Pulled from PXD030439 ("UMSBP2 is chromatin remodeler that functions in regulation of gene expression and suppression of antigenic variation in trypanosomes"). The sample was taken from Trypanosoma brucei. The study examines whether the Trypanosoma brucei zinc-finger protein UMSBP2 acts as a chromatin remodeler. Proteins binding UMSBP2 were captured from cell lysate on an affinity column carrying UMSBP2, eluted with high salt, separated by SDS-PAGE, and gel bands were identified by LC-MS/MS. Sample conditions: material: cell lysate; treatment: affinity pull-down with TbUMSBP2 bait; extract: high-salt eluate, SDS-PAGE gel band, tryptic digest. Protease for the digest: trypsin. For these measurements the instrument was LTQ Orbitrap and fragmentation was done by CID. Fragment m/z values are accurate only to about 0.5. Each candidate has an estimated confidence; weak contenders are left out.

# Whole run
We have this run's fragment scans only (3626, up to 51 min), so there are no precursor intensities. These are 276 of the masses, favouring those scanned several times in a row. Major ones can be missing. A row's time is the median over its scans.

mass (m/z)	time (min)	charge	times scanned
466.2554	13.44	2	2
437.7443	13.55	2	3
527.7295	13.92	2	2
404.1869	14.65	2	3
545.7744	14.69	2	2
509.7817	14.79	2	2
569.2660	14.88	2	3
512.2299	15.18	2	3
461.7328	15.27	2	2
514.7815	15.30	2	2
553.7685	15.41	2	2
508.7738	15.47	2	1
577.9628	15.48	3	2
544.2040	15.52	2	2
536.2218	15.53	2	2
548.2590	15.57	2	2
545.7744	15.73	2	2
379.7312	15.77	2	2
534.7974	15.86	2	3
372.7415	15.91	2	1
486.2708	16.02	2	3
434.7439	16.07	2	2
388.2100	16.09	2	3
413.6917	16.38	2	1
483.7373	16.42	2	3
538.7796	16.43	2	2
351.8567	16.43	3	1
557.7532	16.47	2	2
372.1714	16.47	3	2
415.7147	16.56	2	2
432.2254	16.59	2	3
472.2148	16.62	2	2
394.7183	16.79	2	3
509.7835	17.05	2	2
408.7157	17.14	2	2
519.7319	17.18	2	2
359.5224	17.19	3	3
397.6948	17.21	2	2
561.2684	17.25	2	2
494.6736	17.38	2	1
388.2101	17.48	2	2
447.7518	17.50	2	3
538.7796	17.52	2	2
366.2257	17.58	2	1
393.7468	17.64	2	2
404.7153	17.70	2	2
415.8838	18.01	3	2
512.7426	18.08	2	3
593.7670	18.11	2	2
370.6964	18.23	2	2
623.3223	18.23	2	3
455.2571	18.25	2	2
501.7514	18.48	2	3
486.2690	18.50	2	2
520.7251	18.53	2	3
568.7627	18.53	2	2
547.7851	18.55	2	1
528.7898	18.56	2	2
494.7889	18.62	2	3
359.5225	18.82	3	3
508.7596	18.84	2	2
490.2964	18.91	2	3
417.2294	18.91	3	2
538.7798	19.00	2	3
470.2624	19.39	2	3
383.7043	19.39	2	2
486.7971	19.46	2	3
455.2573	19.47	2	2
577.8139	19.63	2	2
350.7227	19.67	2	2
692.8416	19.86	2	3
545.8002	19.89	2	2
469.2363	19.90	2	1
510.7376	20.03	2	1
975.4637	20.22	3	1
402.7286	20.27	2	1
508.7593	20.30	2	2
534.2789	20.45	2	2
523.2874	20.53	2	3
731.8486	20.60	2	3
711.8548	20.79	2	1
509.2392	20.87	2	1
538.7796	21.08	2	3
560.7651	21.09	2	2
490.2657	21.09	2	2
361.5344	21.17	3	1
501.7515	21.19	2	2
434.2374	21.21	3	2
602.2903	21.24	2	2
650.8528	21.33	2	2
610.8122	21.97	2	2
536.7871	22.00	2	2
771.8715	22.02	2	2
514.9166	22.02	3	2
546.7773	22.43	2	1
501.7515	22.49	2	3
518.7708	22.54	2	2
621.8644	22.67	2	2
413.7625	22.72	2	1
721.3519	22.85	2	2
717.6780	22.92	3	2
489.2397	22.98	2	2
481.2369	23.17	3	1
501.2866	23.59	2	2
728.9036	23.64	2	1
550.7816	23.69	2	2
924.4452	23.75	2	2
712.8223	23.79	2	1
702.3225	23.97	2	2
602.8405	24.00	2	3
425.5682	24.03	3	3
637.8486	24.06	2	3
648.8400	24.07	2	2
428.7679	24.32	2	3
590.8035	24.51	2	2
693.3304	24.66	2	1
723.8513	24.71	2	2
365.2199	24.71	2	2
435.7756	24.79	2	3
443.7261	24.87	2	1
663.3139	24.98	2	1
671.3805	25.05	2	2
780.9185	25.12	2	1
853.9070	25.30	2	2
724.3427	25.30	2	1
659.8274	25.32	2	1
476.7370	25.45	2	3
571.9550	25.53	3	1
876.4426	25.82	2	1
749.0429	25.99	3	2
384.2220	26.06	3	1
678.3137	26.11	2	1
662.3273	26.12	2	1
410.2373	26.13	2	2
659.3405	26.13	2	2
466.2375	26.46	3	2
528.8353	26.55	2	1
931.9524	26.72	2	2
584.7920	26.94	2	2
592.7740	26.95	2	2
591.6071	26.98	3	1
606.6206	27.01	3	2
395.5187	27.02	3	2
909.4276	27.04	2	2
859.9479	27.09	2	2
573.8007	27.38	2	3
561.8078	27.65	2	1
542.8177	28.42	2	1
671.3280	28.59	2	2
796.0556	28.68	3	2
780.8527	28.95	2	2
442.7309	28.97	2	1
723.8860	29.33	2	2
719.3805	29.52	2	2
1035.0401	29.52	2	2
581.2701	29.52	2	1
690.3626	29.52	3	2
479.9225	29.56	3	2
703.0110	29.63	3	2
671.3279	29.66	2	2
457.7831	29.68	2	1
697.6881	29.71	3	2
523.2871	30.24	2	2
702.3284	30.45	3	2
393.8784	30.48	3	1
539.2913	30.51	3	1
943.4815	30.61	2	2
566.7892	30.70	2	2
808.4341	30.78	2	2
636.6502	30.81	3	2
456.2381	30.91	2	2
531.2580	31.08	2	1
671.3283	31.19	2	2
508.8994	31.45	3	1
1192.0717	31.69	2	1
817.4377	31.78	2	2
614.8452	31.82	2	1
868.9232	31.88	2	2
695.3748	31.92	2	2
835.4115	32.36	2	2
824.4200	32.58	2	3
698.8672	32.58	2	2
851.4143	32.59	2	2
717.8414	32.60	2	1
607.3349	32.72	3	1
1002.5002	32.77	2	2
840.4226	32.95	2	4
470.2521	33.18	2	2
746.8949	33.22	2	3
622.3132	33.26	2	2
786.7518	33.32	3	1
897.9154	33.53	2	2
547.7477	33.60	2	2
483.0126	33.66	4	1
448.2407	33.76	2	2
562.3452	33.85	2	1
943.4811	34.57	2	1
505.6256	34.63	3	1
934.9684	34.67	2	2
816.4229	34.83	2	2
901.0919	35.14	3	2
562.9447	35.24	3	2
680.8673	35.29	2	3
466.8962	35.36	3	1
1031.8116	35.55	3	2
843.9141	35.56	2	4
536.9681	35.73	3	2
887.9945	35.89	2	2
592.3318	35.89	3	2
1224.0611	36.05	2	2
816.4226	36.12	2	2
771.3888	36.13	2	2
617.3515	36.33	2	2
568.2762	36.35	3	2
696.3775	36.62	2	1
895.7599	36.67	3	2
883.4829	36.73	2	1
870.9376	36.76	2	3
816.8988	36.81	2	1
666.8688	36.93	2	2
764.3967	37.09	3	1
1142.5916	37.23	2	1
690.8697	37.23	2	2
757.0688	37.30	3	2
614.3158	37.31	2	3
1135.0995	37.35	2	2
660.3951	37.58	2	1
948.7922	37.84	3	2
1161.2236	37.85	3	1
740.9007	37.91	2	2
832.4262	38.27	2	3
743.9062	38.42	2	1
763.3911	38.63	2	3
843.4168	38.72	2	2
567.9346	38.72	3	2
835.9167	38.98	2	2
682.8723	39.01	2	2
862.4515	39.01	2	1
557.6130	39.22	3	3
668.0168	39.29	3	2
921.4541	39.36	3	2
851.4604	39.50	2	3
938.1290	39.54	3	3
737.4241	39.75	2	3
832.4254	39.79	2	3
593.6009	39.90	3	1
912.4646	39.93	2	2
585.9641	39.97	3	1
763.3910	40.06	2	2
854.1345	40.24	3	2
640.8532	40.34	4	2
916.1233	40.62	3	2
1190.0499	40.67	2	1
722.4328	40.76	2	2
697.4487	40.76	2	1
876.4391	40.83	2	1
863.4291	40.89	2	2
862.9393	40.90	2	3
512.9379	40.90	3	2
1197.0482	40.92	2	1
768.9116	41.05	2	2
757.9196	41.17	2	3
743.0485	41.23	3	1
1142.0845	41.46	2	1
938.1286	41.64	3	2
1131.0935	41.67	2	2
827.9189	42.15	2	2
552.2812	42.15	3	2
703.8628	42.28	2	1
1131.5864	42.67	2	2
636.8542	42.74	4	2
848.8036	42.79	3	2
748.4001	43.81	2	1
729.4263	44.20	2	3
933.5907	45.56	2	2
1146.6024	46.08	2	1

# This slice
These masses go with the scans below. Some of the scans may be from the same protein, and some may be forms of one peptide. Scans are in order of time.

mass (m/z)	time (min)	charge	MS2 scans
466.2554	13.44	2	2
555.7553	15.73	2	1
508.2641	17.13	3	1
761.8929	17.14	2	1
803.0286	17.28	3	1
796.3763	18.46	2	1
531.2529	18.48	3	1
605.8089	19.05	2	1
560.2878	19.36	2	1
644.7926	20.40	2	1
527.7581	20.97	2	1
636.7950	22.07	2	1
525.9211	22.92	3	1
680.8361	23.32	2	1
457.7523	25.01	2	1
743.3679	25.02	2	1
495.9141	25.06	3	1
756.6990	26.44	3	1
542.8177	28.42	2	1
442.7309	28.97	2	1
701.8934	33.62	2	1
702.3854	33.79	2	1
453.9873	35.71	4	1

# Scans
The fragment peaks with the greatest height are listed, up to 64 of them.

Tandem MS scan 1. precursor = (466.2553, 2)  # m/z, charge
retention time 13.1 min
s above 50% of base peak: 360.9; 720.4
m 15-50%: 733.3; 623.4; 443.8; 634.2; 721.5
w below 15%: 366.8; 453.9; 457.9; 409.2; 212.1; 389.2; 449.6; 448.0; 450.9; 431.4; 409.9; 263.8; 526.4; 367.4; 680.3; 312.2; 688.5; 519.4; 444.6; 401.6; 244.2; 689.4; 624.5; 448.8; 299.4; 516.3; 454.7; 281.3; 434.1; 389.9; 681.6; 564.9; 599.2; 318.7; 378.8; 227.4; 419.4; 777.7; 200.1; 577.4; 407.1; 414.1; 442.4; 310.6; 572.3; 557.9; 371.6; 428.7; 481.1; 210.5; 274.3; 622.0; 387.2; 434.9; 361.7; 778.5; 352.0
Fragment ions: none
Call: not identified

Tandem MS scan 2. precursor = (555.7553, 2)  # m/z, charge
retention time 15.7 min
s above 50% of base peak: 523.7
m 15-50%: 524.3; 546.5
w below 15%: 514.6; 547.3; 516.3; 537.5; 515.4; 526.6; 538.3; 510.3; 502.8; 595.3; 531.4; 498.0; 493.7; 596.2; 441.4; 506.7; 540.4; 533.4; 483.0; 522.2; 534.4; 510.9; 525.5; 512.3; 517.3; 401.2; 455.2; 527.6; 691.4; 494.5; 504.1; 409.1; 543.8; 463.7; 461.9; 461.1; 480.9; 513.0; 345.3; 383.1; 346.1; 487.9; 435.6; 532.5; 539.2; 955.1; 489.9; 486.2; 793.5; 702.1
Fragment ions: 546.5 -> precursor-18^2; 516.3 -> b4; 595.3 -> y5; 517.3 -> b4 iso1
Call: RPFDGESM(ox)R
Probability correct: 95%
Protein: non-specific serine/threonine protein kinase (Tb10.70.0970, Q38B11)

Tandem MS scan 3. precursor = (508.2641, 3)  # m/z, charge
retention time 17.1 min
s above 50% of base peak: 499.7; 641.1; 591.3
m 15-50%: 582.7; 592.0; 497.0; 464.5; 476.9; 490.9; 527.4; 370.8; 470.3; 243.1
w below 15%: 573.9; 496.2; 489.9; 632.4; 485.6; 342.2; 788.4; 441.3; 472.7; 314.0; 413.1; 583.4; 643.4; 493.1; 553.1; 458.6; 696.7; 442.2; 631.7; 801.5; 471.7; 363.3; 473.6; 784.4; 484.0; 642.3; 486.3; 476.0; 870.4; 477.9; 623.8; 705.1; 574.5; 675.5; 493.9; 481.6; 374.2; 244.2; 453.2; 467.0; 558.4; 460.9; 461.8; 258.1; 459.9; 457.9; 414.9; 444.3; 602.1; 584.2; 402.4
Fragment ions: 641.1 -> y13^2; 591.3 -> y12^2; 497.0 -> b11^2; 476.9 -> y10^2; 527.4 -> y11^2; 470.3 -> b5; 243.1 -> b3; 342.2 -> b4; 441.3 -> y9^2; 705.1 -> y14^2; 402.4 -> y4
Call: GGQVQTAGVGHEGAVR
Probability correct: 99%
Protein: Pre-mRNA-processing factor 19 (30J2.70, Q585U7)

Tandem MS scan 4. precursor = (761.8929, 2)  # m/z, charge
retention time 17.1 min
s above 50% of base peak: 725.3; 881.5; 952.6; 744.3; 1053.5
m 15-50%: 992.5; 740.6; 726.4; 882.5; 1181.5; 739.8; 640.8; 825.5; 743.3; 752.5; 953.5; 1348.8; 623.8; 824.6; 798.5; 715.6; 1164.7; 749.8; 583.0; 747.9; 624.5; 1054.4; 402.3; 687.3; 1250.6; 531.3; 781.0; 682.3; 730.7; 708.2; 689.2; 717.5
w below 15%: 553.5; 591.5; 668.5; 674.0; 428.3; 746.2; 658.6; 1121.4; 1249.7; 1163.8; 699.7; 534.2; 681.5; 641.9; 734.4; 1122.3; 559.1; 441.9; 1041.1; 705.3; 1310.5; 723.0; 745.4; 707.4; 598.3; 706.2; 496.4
Same neutral mass as scan 3, in a different charge state and at about the same time. Shared peaks include scan 3's y4, y12^2 and y13^2.
Fragment ions: 725.3 -> y7; 881.5 -> y9; 952.6 -> y10; 1053.5 -> y11; 992.5 -> b11; 726.4 -> y7 iso1; 882.5 -> y9 iso1; 1181.5 -> y12; 640.8 -> y13^2; 752.5 -> precursor-18^2; 953.5 -> y10 iso1; 1348.8 -> b15; 824.6 -> y8; 798.5 -> b9; 1054.4 -> y11 iso1; 402.3 -> y4; 531.3 -> y5; 682.3 -> b8-17; 591.5 -> y12^2; 668.5 -> y6; 1121.4 -> b12; 1249.7 -> b14; 681.5 -> b8-18; 1122.3 -> b12 iso1; 707.4 -> y7-18
Call: GGQVQTAGVGHEGAVR
Probability correct: 99%
Protein: Pre-mRNA-processing factor 19 (30J2.70, Q585U7)

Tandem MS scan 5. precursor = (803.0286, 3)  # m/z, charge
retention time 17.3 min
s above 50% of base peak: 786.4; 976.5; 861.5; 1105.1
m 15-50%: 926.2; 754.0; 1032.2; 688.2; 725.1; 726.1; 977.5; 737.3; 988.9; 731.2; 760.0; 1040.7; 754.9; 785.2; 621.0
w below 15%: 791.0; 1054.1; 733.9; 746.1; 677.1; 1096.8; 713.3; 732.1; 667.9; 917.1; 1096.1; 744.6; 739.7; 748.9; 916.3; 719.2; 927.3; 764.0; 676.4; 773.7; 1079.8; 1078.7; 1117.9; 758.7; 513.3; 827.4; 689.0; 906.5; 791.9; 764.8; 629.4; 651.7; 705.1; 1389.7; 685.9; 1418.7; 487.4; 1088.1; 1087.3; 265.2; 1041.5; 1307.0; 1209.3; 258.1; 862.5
Fragment ions: 786.4 -> y6-17; 976.5 -> y19^2; 861.5 -> y17^2; 1105.1 -> y21^2; 926.2 -> y18^2; 754.0 -> y14^2; 725.1 -> y13^2; 1040.7 -> y20^2; 746.1 -> b16^2; 667.9 -> y12^2; 917.1 -> y18-18^2; 1096.1 -> y21-18^2; 629.4 -> y5-18
Call: VVEQTESGAGDGSSEGNRVDEER
Probability correct: 99%
Protein: Pre-mRNA-processing factor 19 (30J2.70, Q585U7)

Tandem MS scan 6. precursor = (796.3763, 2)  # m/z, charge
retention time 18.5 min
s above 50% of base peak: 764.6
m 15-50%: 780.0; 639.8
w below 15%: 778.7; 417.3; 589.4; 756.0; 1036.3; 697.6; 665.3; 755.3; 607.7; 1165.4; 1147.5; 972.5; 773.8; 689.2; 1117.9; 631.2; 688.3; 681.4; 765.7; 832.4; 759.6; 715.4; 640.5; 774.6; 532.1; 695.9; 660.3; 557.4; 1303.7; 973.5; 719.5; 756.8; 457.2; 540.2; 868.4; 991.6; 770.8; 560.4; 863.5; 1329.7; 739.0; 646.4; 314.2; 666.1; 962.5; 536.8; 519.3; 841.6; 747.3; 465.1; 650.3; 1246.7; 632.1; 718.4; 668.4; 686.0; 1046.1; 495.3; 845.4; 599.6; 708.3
Fragment ions: 639.8 -> y11^2; 417.3 -> y3; 589.4 -> y5; 697.6 -> y12^2; 1165.4 -> y10; 688.3 -> y12-18^2; 832.4 -> y7
Call: VVDLEGM(ox)NEGDKNR
Probability correct: 99%
Protein: non-specific serine/threonine protein kinase (Tb10.70.0970, Q38B11)

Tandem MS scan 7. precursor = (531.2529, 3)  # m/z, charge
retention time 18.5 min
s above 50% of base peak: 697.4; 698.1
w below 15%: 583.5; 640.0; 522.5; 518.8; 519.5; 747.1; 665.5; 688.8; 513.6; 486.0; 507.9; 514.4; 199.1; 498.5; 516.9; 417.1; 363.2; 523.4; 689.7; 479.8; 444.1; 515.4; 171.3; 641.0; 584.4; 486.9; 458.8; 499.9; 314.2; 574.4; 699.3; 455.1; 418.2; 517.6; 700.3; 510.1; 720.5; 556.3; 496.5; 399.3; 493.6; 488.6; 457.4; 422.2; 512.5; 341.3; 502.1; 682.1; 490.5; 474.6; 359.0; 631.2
Fragment ions: 697.4 -> y12^2; 583.5 -> y10^2; 640.0 -> y11^2; 518.8 -> y9^2; 747.1 -> y13^2; 199.1 -> b2; 171.3 -> a2; 314.2 -> b3
Call: VVDLEGM(ox)NEGDKNR
Probability correct: 99%
Protein: non-specific serine/threonine protein kinase (Tb10.70.0970, Q38B11)

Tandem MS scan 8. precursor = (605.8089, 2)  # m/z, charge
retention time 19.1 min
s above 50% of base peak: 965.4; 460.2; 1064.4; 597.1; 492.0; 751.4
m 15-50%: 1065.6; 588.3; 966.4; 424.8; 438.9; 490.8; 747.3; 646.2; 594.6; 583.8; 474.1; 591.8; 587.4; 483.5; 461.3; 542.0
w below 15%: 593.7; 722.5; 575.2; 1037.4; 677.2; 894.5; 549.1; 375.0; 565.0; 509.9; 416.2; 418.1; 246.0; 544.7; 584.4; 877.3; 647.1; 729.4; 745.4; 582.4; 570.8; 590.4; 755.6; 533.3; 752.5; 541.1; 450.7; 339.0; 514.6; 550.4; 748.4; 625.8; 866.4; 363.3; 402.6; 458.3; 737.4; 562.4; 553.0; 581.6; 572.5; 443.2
Fragment ions: 965.4 -> b9; 460.2 -> b4; 1064.4 -> b10; 597.1 -> precursor-18^2; 751.4 -> y7; 1065.6 -> b10 iso1; 966.4 -> b9 iso1; 424.8 -> y8-18^2; 747.3 -> b7; 646.2 -> b6; 461.3 -> b4 iso1; 1037.4 -> y10-17; 894.5 -> b8; 246.0 -> y2; 877.3 -> b8-17; 647.1 -> b6 iso1; 729.4 -> b7-18; 752.5 -> y7 iso1; 748.4 -> b7 iso1; 866.4 -> y8; 443.2 -> b4-17
Call: RTSDGETFAVK
Probability correct: 95%
Protein: non-specific serine/threonine protein kinase (Tb10.70.0970, Q38B11)

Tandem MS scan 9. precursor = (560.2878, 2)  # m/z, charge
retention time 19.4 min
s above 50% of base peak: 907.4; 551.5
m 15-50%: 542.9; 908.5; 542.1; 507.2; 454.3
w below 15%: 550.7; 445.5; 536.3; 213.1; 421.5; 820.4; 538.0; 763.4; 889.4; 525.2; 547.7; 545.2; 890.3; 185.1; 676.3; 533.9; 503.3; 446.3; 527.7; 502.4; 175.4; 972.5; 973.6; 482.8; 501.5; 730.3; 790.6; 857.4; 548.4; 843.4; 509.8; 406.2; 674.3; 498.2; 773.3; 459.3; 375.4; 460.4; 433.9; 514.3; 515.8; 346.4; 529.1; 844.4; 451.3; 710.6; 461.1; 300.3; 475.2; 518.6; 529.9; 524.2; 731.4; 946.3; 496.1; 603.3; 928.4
Fragment ions: 907.4 -> y9; 551.5 -> precursor-18^2; 908.5 -> y9 iso1; 454.3 -> y9^2; 213.1 -> b2; 820.4 -> y8; 763.4 -> y7; 889.4 -> y9-18; 185.1 -> a2; 676.3 -> y6; 446.3 -> y4; 674.3 -> b7; 300.3 -> b3
Call: VISGSDDASLR
Probability correct: 99%
Protein: Pre-mRNA-processing factor 19 (30J2.70, Q585U7)

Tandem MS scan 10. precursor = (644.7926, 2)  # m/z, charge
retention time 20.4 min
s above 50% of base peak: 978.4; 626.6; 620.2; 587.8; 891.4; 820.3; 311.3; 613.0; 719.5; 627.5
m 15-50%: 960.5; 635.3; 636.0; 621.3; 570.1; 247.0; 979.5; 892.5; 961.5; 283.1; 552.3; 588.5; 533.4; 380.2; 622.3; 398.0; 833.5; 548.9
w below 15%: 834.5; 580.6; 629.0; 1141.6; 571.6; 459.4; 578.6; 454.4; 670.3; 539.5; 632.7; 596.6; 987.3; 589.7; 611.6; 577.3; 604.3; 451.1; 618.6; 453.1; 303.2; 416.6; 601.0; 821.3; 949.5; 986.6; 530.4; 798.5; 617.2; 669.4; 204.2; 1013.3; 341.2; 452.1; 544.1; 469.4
Fragment ions: 978.4 -> y10; 620.2 -> y6; 891.4 -> y9; 820.3 -> y8; 719.5 -> y7; 636.0 -> precursor-18^2; 621.3 -> y6 iso1; 570.1 -> b5; 979.5 -> y10 iso1; 892.5 -> y9 iso1; 283.1 -> a2; 533.4 -> y5; 398.0 -> b3; 1141.6 -> y11; 451.1 -> b4-18; 303.2 -> y3; 821.3 -> y8 iso1; 669.4 -> b6; 204.2 -> y2
Call: M(ox)YSATVSDDVGK
Probability correct: 99%
Protein: non-specific serine/threonine protein kinase (Tb10.70.0970, Q38B11)

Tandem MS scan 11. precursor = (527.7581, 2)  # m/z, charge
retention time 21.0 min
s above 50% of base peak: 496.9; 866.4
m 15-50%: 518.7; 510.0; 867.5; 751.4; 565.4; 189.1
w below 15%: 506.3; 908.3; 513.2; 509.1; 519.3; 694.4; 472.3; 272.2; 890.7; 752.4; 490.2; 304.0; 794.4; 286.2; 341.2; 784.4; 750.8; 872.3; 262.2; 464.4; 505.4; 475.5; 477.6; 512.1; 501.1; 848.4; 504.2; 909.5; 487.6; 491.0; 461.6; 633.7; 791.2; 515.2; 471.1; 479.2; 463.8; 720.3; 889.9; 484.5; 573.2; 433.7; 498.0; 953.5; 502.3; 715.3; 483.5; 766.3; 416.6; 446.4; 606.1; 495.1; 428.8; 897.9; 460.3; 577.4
Against scan 8, this peptide measures about 156.10 Da lighter. Recurring here: scan 8's y7 and y8. Moved by the same mass: scan 8's b6 to 490.2 (b5 here), b10 to 908.3 (b9 here).
Fragment ions: 866.4 -> y8; 518.7 -> precursor-18^2; 867.5 -> y8 iso1; 751.4 -> y7; 565.4 -> y5; 189.1 -> b2; 908.3 -> b9; 694.4 -> y6; 472.3 -> b5-18; 752.4 -> y7 iso1; 490.2 -> b5; 286.2 -> b3-18; 848.4 -> y8-18; 791.2 -> b8-18; 720.3 -> b7-18; 573.2 -> b6-18; 953.5 -> y9
Call: TSDGETFAVK
Probability correct: 99%
Protein: non-specific serine/threonine protein kinase (Tb10.70.0970, Q38B11)

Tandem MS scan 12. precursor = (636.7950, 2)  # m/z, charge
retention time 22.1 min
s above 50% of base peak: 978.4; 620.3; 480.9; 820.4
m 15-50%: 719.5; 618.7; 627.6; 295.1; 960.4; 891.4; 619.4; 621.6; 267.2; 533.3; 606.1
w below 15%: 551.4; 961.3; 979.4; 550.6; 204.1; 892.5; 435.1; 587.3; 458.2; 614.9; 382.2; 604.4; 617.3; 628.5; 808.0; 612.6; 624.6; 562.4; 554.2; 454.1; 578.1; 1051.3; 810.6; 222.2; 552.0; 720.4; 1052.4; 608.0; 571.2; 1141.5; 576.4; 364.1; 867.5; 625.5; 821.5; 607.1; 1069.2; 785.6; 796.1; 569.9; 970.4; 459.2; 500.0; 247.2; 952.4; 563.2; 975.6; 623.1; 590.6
Against scan 10, this peptide measures about 16.00 Da lighter. The peaks in common include that scan's y2, y5, y6, y7, y8, y9, y10 and y11. Moved by the same mass: that scan's b3 to 382.2, b5 to 554.2.
Fragment ions: 978.4 -> y10; 620.3 -> y6; 480.9 -> y10-18^2; 820.4 -> y8; 719.5 -> y7; 627.6 -> precursor-18^2; 295.1 -> b2; 891.4 -> y9; 267.2 -> a2; 533.3 -> y5; 979.4 -> y10 iso1; 204.1 -> y2; 892.5 -> y9 iso1; 435.1 -> b4-18; 382.2 -> b3; 554.2 -> b5; 720.4 -> y7 iso1; 1141.5 -> y11; 364.1 -> b3-18; 821.5 -> y8 iso1; 970.4 -> b9; 952.4 -> b9-18
Call: MYSATVSDDVGK
Probability correct: 99%
Protein: non-specific serine/threonine protein kinase (Tb10.70.0970, Q38B11)

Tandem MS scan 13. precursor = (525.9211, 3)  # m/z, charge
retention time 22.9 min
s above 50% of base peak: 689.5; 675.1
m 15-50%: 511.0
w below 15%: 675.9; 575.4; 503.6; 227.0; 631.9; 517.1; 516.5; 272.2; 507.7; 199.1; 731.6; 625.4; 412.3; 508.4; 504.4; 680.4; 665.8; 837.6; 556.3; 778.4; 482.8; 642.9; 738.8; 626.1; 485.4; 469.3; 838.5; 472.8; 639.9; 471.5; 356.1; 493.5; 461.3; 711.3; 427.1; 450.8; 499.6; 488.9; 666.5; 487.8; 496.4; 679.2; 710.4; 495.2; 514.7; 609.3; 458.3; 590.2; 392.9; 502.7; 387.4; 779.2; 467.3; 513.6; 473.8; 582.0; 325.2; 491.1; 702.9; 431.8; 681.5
Compared with scan 7, this peptide measures about 16.00 Da lighter. Shared peaks include that scan's b2. Moved by the same mass, divided by the ion's charge: scan 7's y9^2 to 511.0, y10^2 to 575.4, y11^2 to 631.9, y12^2 to 689.5.
Fragment ions: 689.5 -> y12^2; 511.0 -> y9^2; 575.4 -> y10^2; 631.9 -> y11^2; 199.1 -> b2; 556.3 -> b5
Call: VVDLEGMNEGDKNR
Probability correct: 90%
Protein: non-specific serine/threonine protein kinase (Tb10.70.0970, Q38B11)

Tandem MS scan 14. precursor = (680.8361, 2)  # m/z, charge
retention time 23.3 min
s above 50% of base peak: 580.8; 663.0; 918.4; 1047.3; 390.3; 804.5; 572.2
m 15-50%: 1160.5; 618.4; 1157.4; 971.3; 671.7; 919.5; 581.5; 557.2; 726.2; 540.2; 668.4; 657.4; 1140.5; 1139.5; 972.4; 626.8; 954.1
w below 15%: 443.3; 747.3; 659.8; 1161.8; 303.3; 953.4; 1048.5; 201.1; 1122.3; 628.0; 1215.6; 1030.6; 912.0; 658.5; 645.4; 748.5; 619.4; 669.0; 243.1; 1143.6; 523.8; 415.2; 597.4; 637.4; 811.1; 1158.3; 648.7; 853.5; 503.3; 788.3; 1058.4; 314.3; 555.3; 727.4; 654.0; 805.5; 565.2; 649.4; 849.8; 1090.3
Fragment ions: 580.8 -> y11^2; 918.4 -> y9; 1047.3 -> y10; 390.3 -> y4; 804.5 -> y8; 1160.5 -> y11; 618.4 -> y6; 1157.4 -> b11; 971.3 -> b9; 671.7 -> precursor-18^2; 919.5 -> y9 iso1; 557.2 -> b5; 726.2 -> b7-17; 540.2 -> b5-17; 1140.5 -> b11-17; 1139.5 -> b11-18; 972.4 -> b9 iso1; 443.3 -> b4; 747.3 -> y7; 303.3 -> y3; 953.4 -> b9-18; 1048.5 -> y10 iso1; 201.1 -> b2; 645.4 -> y12^2; 619.4 -> y6 iso1; 415.2 -> a4; 1158.3 -> b11 iso1; 503.3 -> y5; 1058.4 -> b10; 314.3 -> b3; 727.4 -> b7-17 iso1; 805.5 -> y8 iso1
Call: AELENGEDLSVGK
Probability correct: 99%
Protein: non-specific serine/threonine protein kinase (Tb10.70.0970, Q38B11)

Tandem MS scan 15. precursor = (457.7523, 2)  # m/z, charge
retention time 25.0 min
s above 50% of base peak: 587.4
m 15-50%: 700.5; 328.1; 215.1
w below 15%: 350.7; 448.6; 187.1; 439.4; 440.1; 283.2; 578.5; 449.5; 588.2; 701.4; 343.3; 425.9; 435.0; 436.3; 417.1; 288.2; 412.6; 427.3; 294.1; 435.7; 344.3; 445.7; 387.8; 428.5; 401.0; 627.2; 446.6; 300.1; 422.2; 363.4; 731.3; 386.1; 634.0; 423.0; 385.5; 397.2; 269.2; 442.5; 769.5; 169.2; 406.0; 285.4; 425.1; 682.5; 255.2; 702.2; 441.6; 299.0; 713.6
Fragment ions: 587.4 -> y5; 700.5 -> y6; 328.1 -> b3; 215.1 -> b2; 350.7 -> y6^2; 448.6 -> precursor-18^2; 187.1 -> a2; 588.2 -> y5 iso1; 701.4 -> y6 iso1; 288.2 -> y2; 294.1 -> y5^2
Call: DVIPSDIR
Probability correct: 90%
Protein: non-specific serine/threonine protein kinase (Tb10.70.0970, Q38B11)

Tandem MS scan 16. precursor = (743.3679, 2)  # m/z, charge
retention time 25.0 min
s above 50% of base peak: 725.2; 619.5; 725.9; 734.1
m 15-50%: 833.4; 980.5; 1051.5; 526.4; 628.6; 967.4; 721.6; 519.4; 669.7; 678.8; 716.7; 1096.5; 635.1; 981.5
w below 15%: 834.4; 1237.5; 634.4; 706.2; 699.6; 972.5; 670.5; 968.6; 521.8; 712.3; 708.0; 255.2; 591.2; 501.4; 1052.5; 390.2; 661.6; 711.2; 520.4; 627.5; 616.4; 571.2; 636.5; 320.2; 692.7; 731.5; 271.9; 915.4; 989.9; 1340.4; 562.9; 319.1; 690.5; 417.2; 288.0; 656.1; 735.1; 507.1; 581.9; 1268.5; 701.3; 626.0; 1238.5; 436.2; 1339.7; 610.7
Fragment ions: 619.5 -> y12^2; 734.1 -> precursor-18^2; 833.4 -> y8; 980.5 -> y9; 1051.5 -> y10; 526.4 -> y10^2; 967.4 -> b9; 519.4 -> y5; 1096.5 -> b10; 635.1 -> b6-18 or b12^2; 981.5 -> y9 iso1; 1237.5 -> y12; 634.4 -> y6; 706.2 -> b7-18; 968.6 -> b9 iso1; 591.2 -> y11^2; 1052.5 -> y10 iso1; 390.2 -> y4; 520.4 -> y5 iso1; 319.1 -> y3; 288.0 -> b3-18; 581.9 -> y11-18^2; 1268.5 -> b12; 1238.5 -> y12 iso1; 1339.7 -> b13
Call: TFGEAFAKDEATAK
Probability correct: 99%
Protein: non-specific serine/threonine protein kinase (Tb10.70.0970, Q38B11)

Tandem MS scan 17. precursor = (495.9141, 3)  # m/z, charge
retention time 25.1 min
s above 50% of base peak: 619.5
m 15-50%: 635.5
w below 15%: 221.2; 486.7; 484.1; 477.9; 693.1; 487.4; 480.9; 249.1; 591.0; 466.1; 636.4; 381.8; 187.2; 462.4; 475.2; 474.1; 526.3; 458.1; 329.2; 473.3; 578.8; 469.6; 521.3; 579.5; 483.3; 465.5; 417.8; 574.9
Fragment ions: 619.5 -> y12^2; 221.2 -> a2; 693.1 -> y13^2; 249.1 -> b2; 591.0 -> y11^2; 381.8 -> y7^2
Call: TFGEAFAKDEATAK
Probability correct: 90%
Protein: non-specific serine/threonine protein kinase (Tb10.70.0970, Q38B11)

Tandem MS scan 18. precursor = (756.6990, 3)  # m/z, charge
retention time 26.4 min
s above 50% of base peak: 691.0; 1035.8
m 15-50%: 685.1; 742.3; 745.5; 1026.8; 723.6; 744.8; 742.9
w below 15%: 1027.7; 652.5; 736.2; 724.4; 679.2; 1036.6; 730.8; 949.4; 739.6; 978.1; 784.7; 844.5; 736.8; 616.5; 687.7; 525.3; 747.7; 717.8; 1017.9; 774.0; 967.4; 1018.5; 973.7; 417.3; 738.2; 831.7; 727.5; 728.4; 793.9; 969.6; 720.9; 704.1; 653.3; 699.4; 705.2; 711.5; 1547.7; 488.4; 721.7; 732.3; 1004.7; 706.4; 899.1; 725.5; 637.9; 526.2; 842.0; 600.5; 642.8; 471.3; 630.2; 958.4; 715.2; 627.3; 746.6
Fragment ions: none
Call: none found

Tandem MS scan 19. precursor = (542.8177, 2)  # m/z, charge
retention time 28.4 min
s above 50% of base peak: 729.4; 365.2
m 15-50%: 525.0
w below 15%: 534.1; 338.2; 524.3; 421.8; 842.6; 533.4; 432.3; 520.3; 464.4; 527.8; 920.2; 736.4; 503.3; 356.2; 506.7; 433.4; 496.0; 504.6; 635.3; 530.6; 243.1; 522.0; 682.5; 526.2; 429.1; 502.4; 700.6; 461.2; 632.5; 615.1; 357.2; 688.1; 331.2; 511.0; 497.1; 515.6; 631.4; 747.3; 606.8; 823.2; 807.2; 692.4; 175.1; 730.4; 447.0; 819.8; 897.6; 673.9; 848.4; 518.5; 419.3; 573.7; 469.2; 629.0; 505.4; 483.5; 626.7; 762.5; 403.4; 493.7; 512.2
Fragment ions: 729.4 -> y7; 365.2 -> y7^2; 534.1 -> precursor-18^2; 338.2 -> b3-18; 421.8 -> y8^2; 842.6 -> y8; 432.3 -> y4; 736.4 -> b7-18; 503.3 -> y5; 356.2 -> b3; 635.3 -> b6-18; 632.5 -> y6; 331.2 -> y3; 730.4 -> y7 iso1
Call: EILPEATALK
Probability correct: 98%
Protein: Pre-mRNA-processing factor 19 (30J2.70, Q585U7)

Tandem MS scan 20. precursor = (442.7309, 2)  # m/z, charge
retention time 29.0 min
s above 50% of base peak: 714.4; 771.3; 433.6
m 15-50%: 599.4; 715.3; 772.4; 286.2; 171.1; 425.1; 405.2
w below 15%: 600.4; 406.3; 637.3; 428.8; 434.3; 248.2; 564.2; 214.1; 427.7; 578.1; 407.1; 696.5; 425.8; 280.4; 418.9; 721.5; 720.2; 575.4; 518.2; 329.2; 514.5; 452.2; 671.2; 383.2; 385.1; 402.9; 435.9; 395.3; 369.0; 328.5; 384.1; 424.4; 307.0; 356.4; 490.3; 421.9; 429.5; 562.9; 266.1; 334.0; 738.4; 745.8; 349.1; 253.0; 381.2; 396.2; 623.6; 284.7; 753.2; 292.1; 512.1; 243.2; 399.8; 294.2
Fragment ions: 714.4 -> y6; 771.3 -> y7; 433.6 -> precursor-18^2; 599.4 -> y5; 715.3 -> y6 iso1; 772.4 -> y7 iso1; 286.2 -> b3; 171.1 -> b2; 405.2 -> a4; 600.4 -> y5 iso1; 637.3 -> b6; 248.2 -> y2; 452.2 -> y4; 395.3 -> y3; 490.3 -> b5; 738.4 -> b7
Call: LGDFGFTK
Probability correct: 99%
Protein: non-specific serine/threonine protein kinase (Tb10.70.0970, Q38B11)

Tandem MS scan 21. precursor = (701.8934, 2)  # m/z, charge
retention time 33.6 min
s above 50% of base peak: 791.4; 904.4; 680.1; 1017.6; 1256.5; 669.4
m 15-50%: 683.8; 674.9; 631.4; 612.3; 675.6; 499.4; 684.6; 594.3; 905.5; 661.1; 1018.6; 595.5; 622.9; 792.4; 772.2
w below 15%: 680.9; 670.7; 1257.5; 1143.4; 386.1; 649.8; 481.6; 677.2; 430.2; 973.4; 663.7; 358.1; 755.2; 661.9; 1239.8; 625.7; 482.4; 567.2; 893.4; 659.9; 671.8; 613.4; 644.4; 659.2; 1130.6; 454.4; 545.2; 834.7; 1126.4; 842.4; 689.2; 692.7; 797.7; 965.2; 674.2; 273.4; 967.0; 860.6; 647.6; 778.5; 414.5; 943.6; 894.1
Fragment ions: 791.4 -> y7; 904.4 -> y8; 1017.6 -> y9; 1256.5 -> b12; 631.4 -> y6; 612.3 -> b6; 499.4 -> b5; 594.3 -> b6-18; 905.5 -> y8 iso1; 1018.6 -> y9 iso1; 622.9 -> y11^2; 792.4 -> y7 iso1; 772.2 -> b7; 1257.5 -> b12 iso1; 1143.4 -> b11; 386.1 -> b4; 430.2 -> y4; 973.4 -> b9; 358.1 -> a4; 613.4 -> b6 iso1; 1130.6 -> y10; 842.4 -> b8-17
Call: SANILLC(cam)SNGLIK
Probability correct: 99%
Protein: non-specific serine/threonine protein kinase (Tb10.70.0970, Q38B11)

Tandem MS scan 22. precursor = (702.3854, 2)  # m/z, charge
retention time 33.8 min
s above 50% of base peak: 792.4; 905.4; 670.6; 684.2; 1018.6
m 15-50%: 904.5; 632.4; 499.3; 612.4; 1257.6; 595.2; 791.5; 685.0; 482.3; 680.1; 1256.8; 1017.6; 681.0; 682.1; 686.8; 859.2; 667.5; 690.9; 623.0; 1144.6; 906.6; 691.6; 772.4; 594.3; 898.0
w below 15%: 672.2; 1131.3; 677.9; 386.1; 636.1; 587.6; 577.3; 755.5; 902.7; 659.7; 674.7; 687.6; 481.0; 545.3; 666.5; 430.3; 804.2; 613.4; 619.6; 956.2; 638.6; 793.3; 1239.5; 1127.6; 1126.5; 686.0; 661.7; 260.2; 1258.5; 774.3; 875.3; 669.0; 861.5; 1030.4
Relative to scan 21, this peptide measures about 0.98 Da heavier. The peaks in common include scan 21's b4, b5, b6, b7 and y4.
Fragment ions: 792.4 -> y7; 905.4 -> y8; 1018.6 -> y9; 632.4 -> y6; 499.3 -> b5; 612.4 -> b6; 1257.6 -> b12; 482.3 -> b5-17; 859.2 -> b8; 1144.6 -> b11; 906.6 -> y8 iso1; 772.4 -> b7; 594.3 -> b6-18; 386.1 -> b4; 755.5 -> b7-17; 545.3 -> y5; 430.3 -> y4; 613.4 -> b6 iso1; 793.3 -> y7 iso1; 1127.6 -> b11-17; 1126.5 -> b11-18; 260.2 -> y2; 1258.5 -> b12 iso1; 774.3 -> y7-18
Call: SANILLC(cam)SN(deam)GLIK
Probability correct: 95%
Protein: non-specific serine/threonine protein kinase (Tb10.70.0970, Q38B11)

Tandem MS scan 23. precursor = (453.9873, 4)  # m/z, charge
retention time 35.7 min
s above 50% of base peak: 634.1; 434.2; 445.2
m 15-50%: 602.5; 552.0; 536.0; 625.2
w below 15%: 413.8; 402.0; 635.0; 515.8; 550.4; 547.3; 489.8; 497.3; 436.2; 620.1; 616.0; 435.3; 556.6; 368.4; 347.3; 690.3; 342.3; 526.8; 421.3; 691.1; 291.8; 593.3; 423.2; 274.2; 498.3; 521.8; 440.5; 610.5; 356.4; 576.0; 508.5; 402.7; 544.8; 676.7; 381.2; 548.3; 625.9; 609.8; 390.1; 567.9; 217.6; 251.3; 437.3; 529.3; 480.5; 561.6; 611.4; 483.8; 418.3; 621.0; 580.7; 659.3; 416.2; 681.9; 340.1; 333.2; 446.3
Fragment ions: none
Call: no peptide assigned

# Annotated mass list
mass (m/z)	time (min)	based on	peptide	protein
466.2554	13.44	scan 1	no label	-
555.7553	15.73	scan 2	RPFDGESM(ox)R	non-specific serine/threonine protein kinase (Q38B11)
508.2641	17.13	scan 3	GGQVQTAGVGHEGAVR	30J2.70
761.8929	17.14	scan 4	GGQVQTAGVGHEGAVR	30J2.70
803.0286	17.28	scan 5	VVEQTESGAGDGSSEGNRVDEER	30J2.70
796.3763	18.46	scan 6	VVDLEGM(ox)NEGDKNR	non-specific serine/threonine protein kinase (Q38B11)
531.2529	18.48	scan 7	VVDLEGM(ox)NEGDKNR	non-specific serine/threonine protein kinase (Q38B11)
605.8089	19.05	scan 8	RTSDGETFAVK	non-specific serine/threonine protein kinase (Q38B11)
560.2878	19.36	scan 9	VISGSDDASLR	30J2.70
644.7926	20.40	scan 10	M(ox)YSATVSDDVGK	non-specific serine/threonine protein kinase (Q38B11)
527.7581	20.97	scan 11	TSDGETFAVK	non-specific serine/threonine protein kinase (Q38B11)
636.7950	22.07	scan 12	MYSATVSDDVGK	non-specific serine/threonine protein kinase (Q38B11)
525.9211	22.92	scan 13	VVDLEGMNEGDKNR	non-specific serine/threonine protein kinase (Q38B11)
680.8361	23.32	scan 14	AELENGEDLSVGK	non-specific serine/threonine protein kinase (Q38B11)
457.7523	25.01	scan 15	DVIPSDIR	non-specific serine/threonine protein kinase (Q38B11)
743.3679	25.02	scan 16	TFGEAFAKDEATAK	non-specific serine/threonine protein kinase (Q38B11)
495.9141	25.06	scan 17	TFGEAFAKDEATAK	non-specific serine/threonine protein kinase (Q38B11)
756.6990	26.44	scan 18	no label	-
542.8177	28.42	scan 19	EILPEATALK	30J2.70
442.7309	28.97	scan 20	LGDFGFTK	non-specific serine/threonine protein kinase (Q38B11)
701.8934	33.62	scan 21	SANILLC(cam)SNGLIK	non-specific serine/threonine protein kinase (Q38B11)
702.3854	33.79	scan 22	SANILLC(cam)SN(deam)GLIK	non-specific serine/threonine protein kinase (Q38B11)
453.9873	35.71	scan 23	no label	-

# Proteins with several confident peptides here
- Scans 2, 6, 7, 8, 10, 11, 12, 13, 14, 15, 16, 17, 20, 21 and 22: 10 peptides of non-specific serine/threonine protein kinase (Tb10.70.0970, Q38B11). These scans cover residues 14-27, 52-76, 170-202, 242-250, 322-329 and 396-408 of its 490 residues.
- Scans 3, 4, 5, 9 and 19: 4 peptides of Pre-mRNA-processing factor 19 (30J2.70, Q585U7). These scans cover residues 130-152, 231-246, 267-277 and 421-430 of its 509 residues.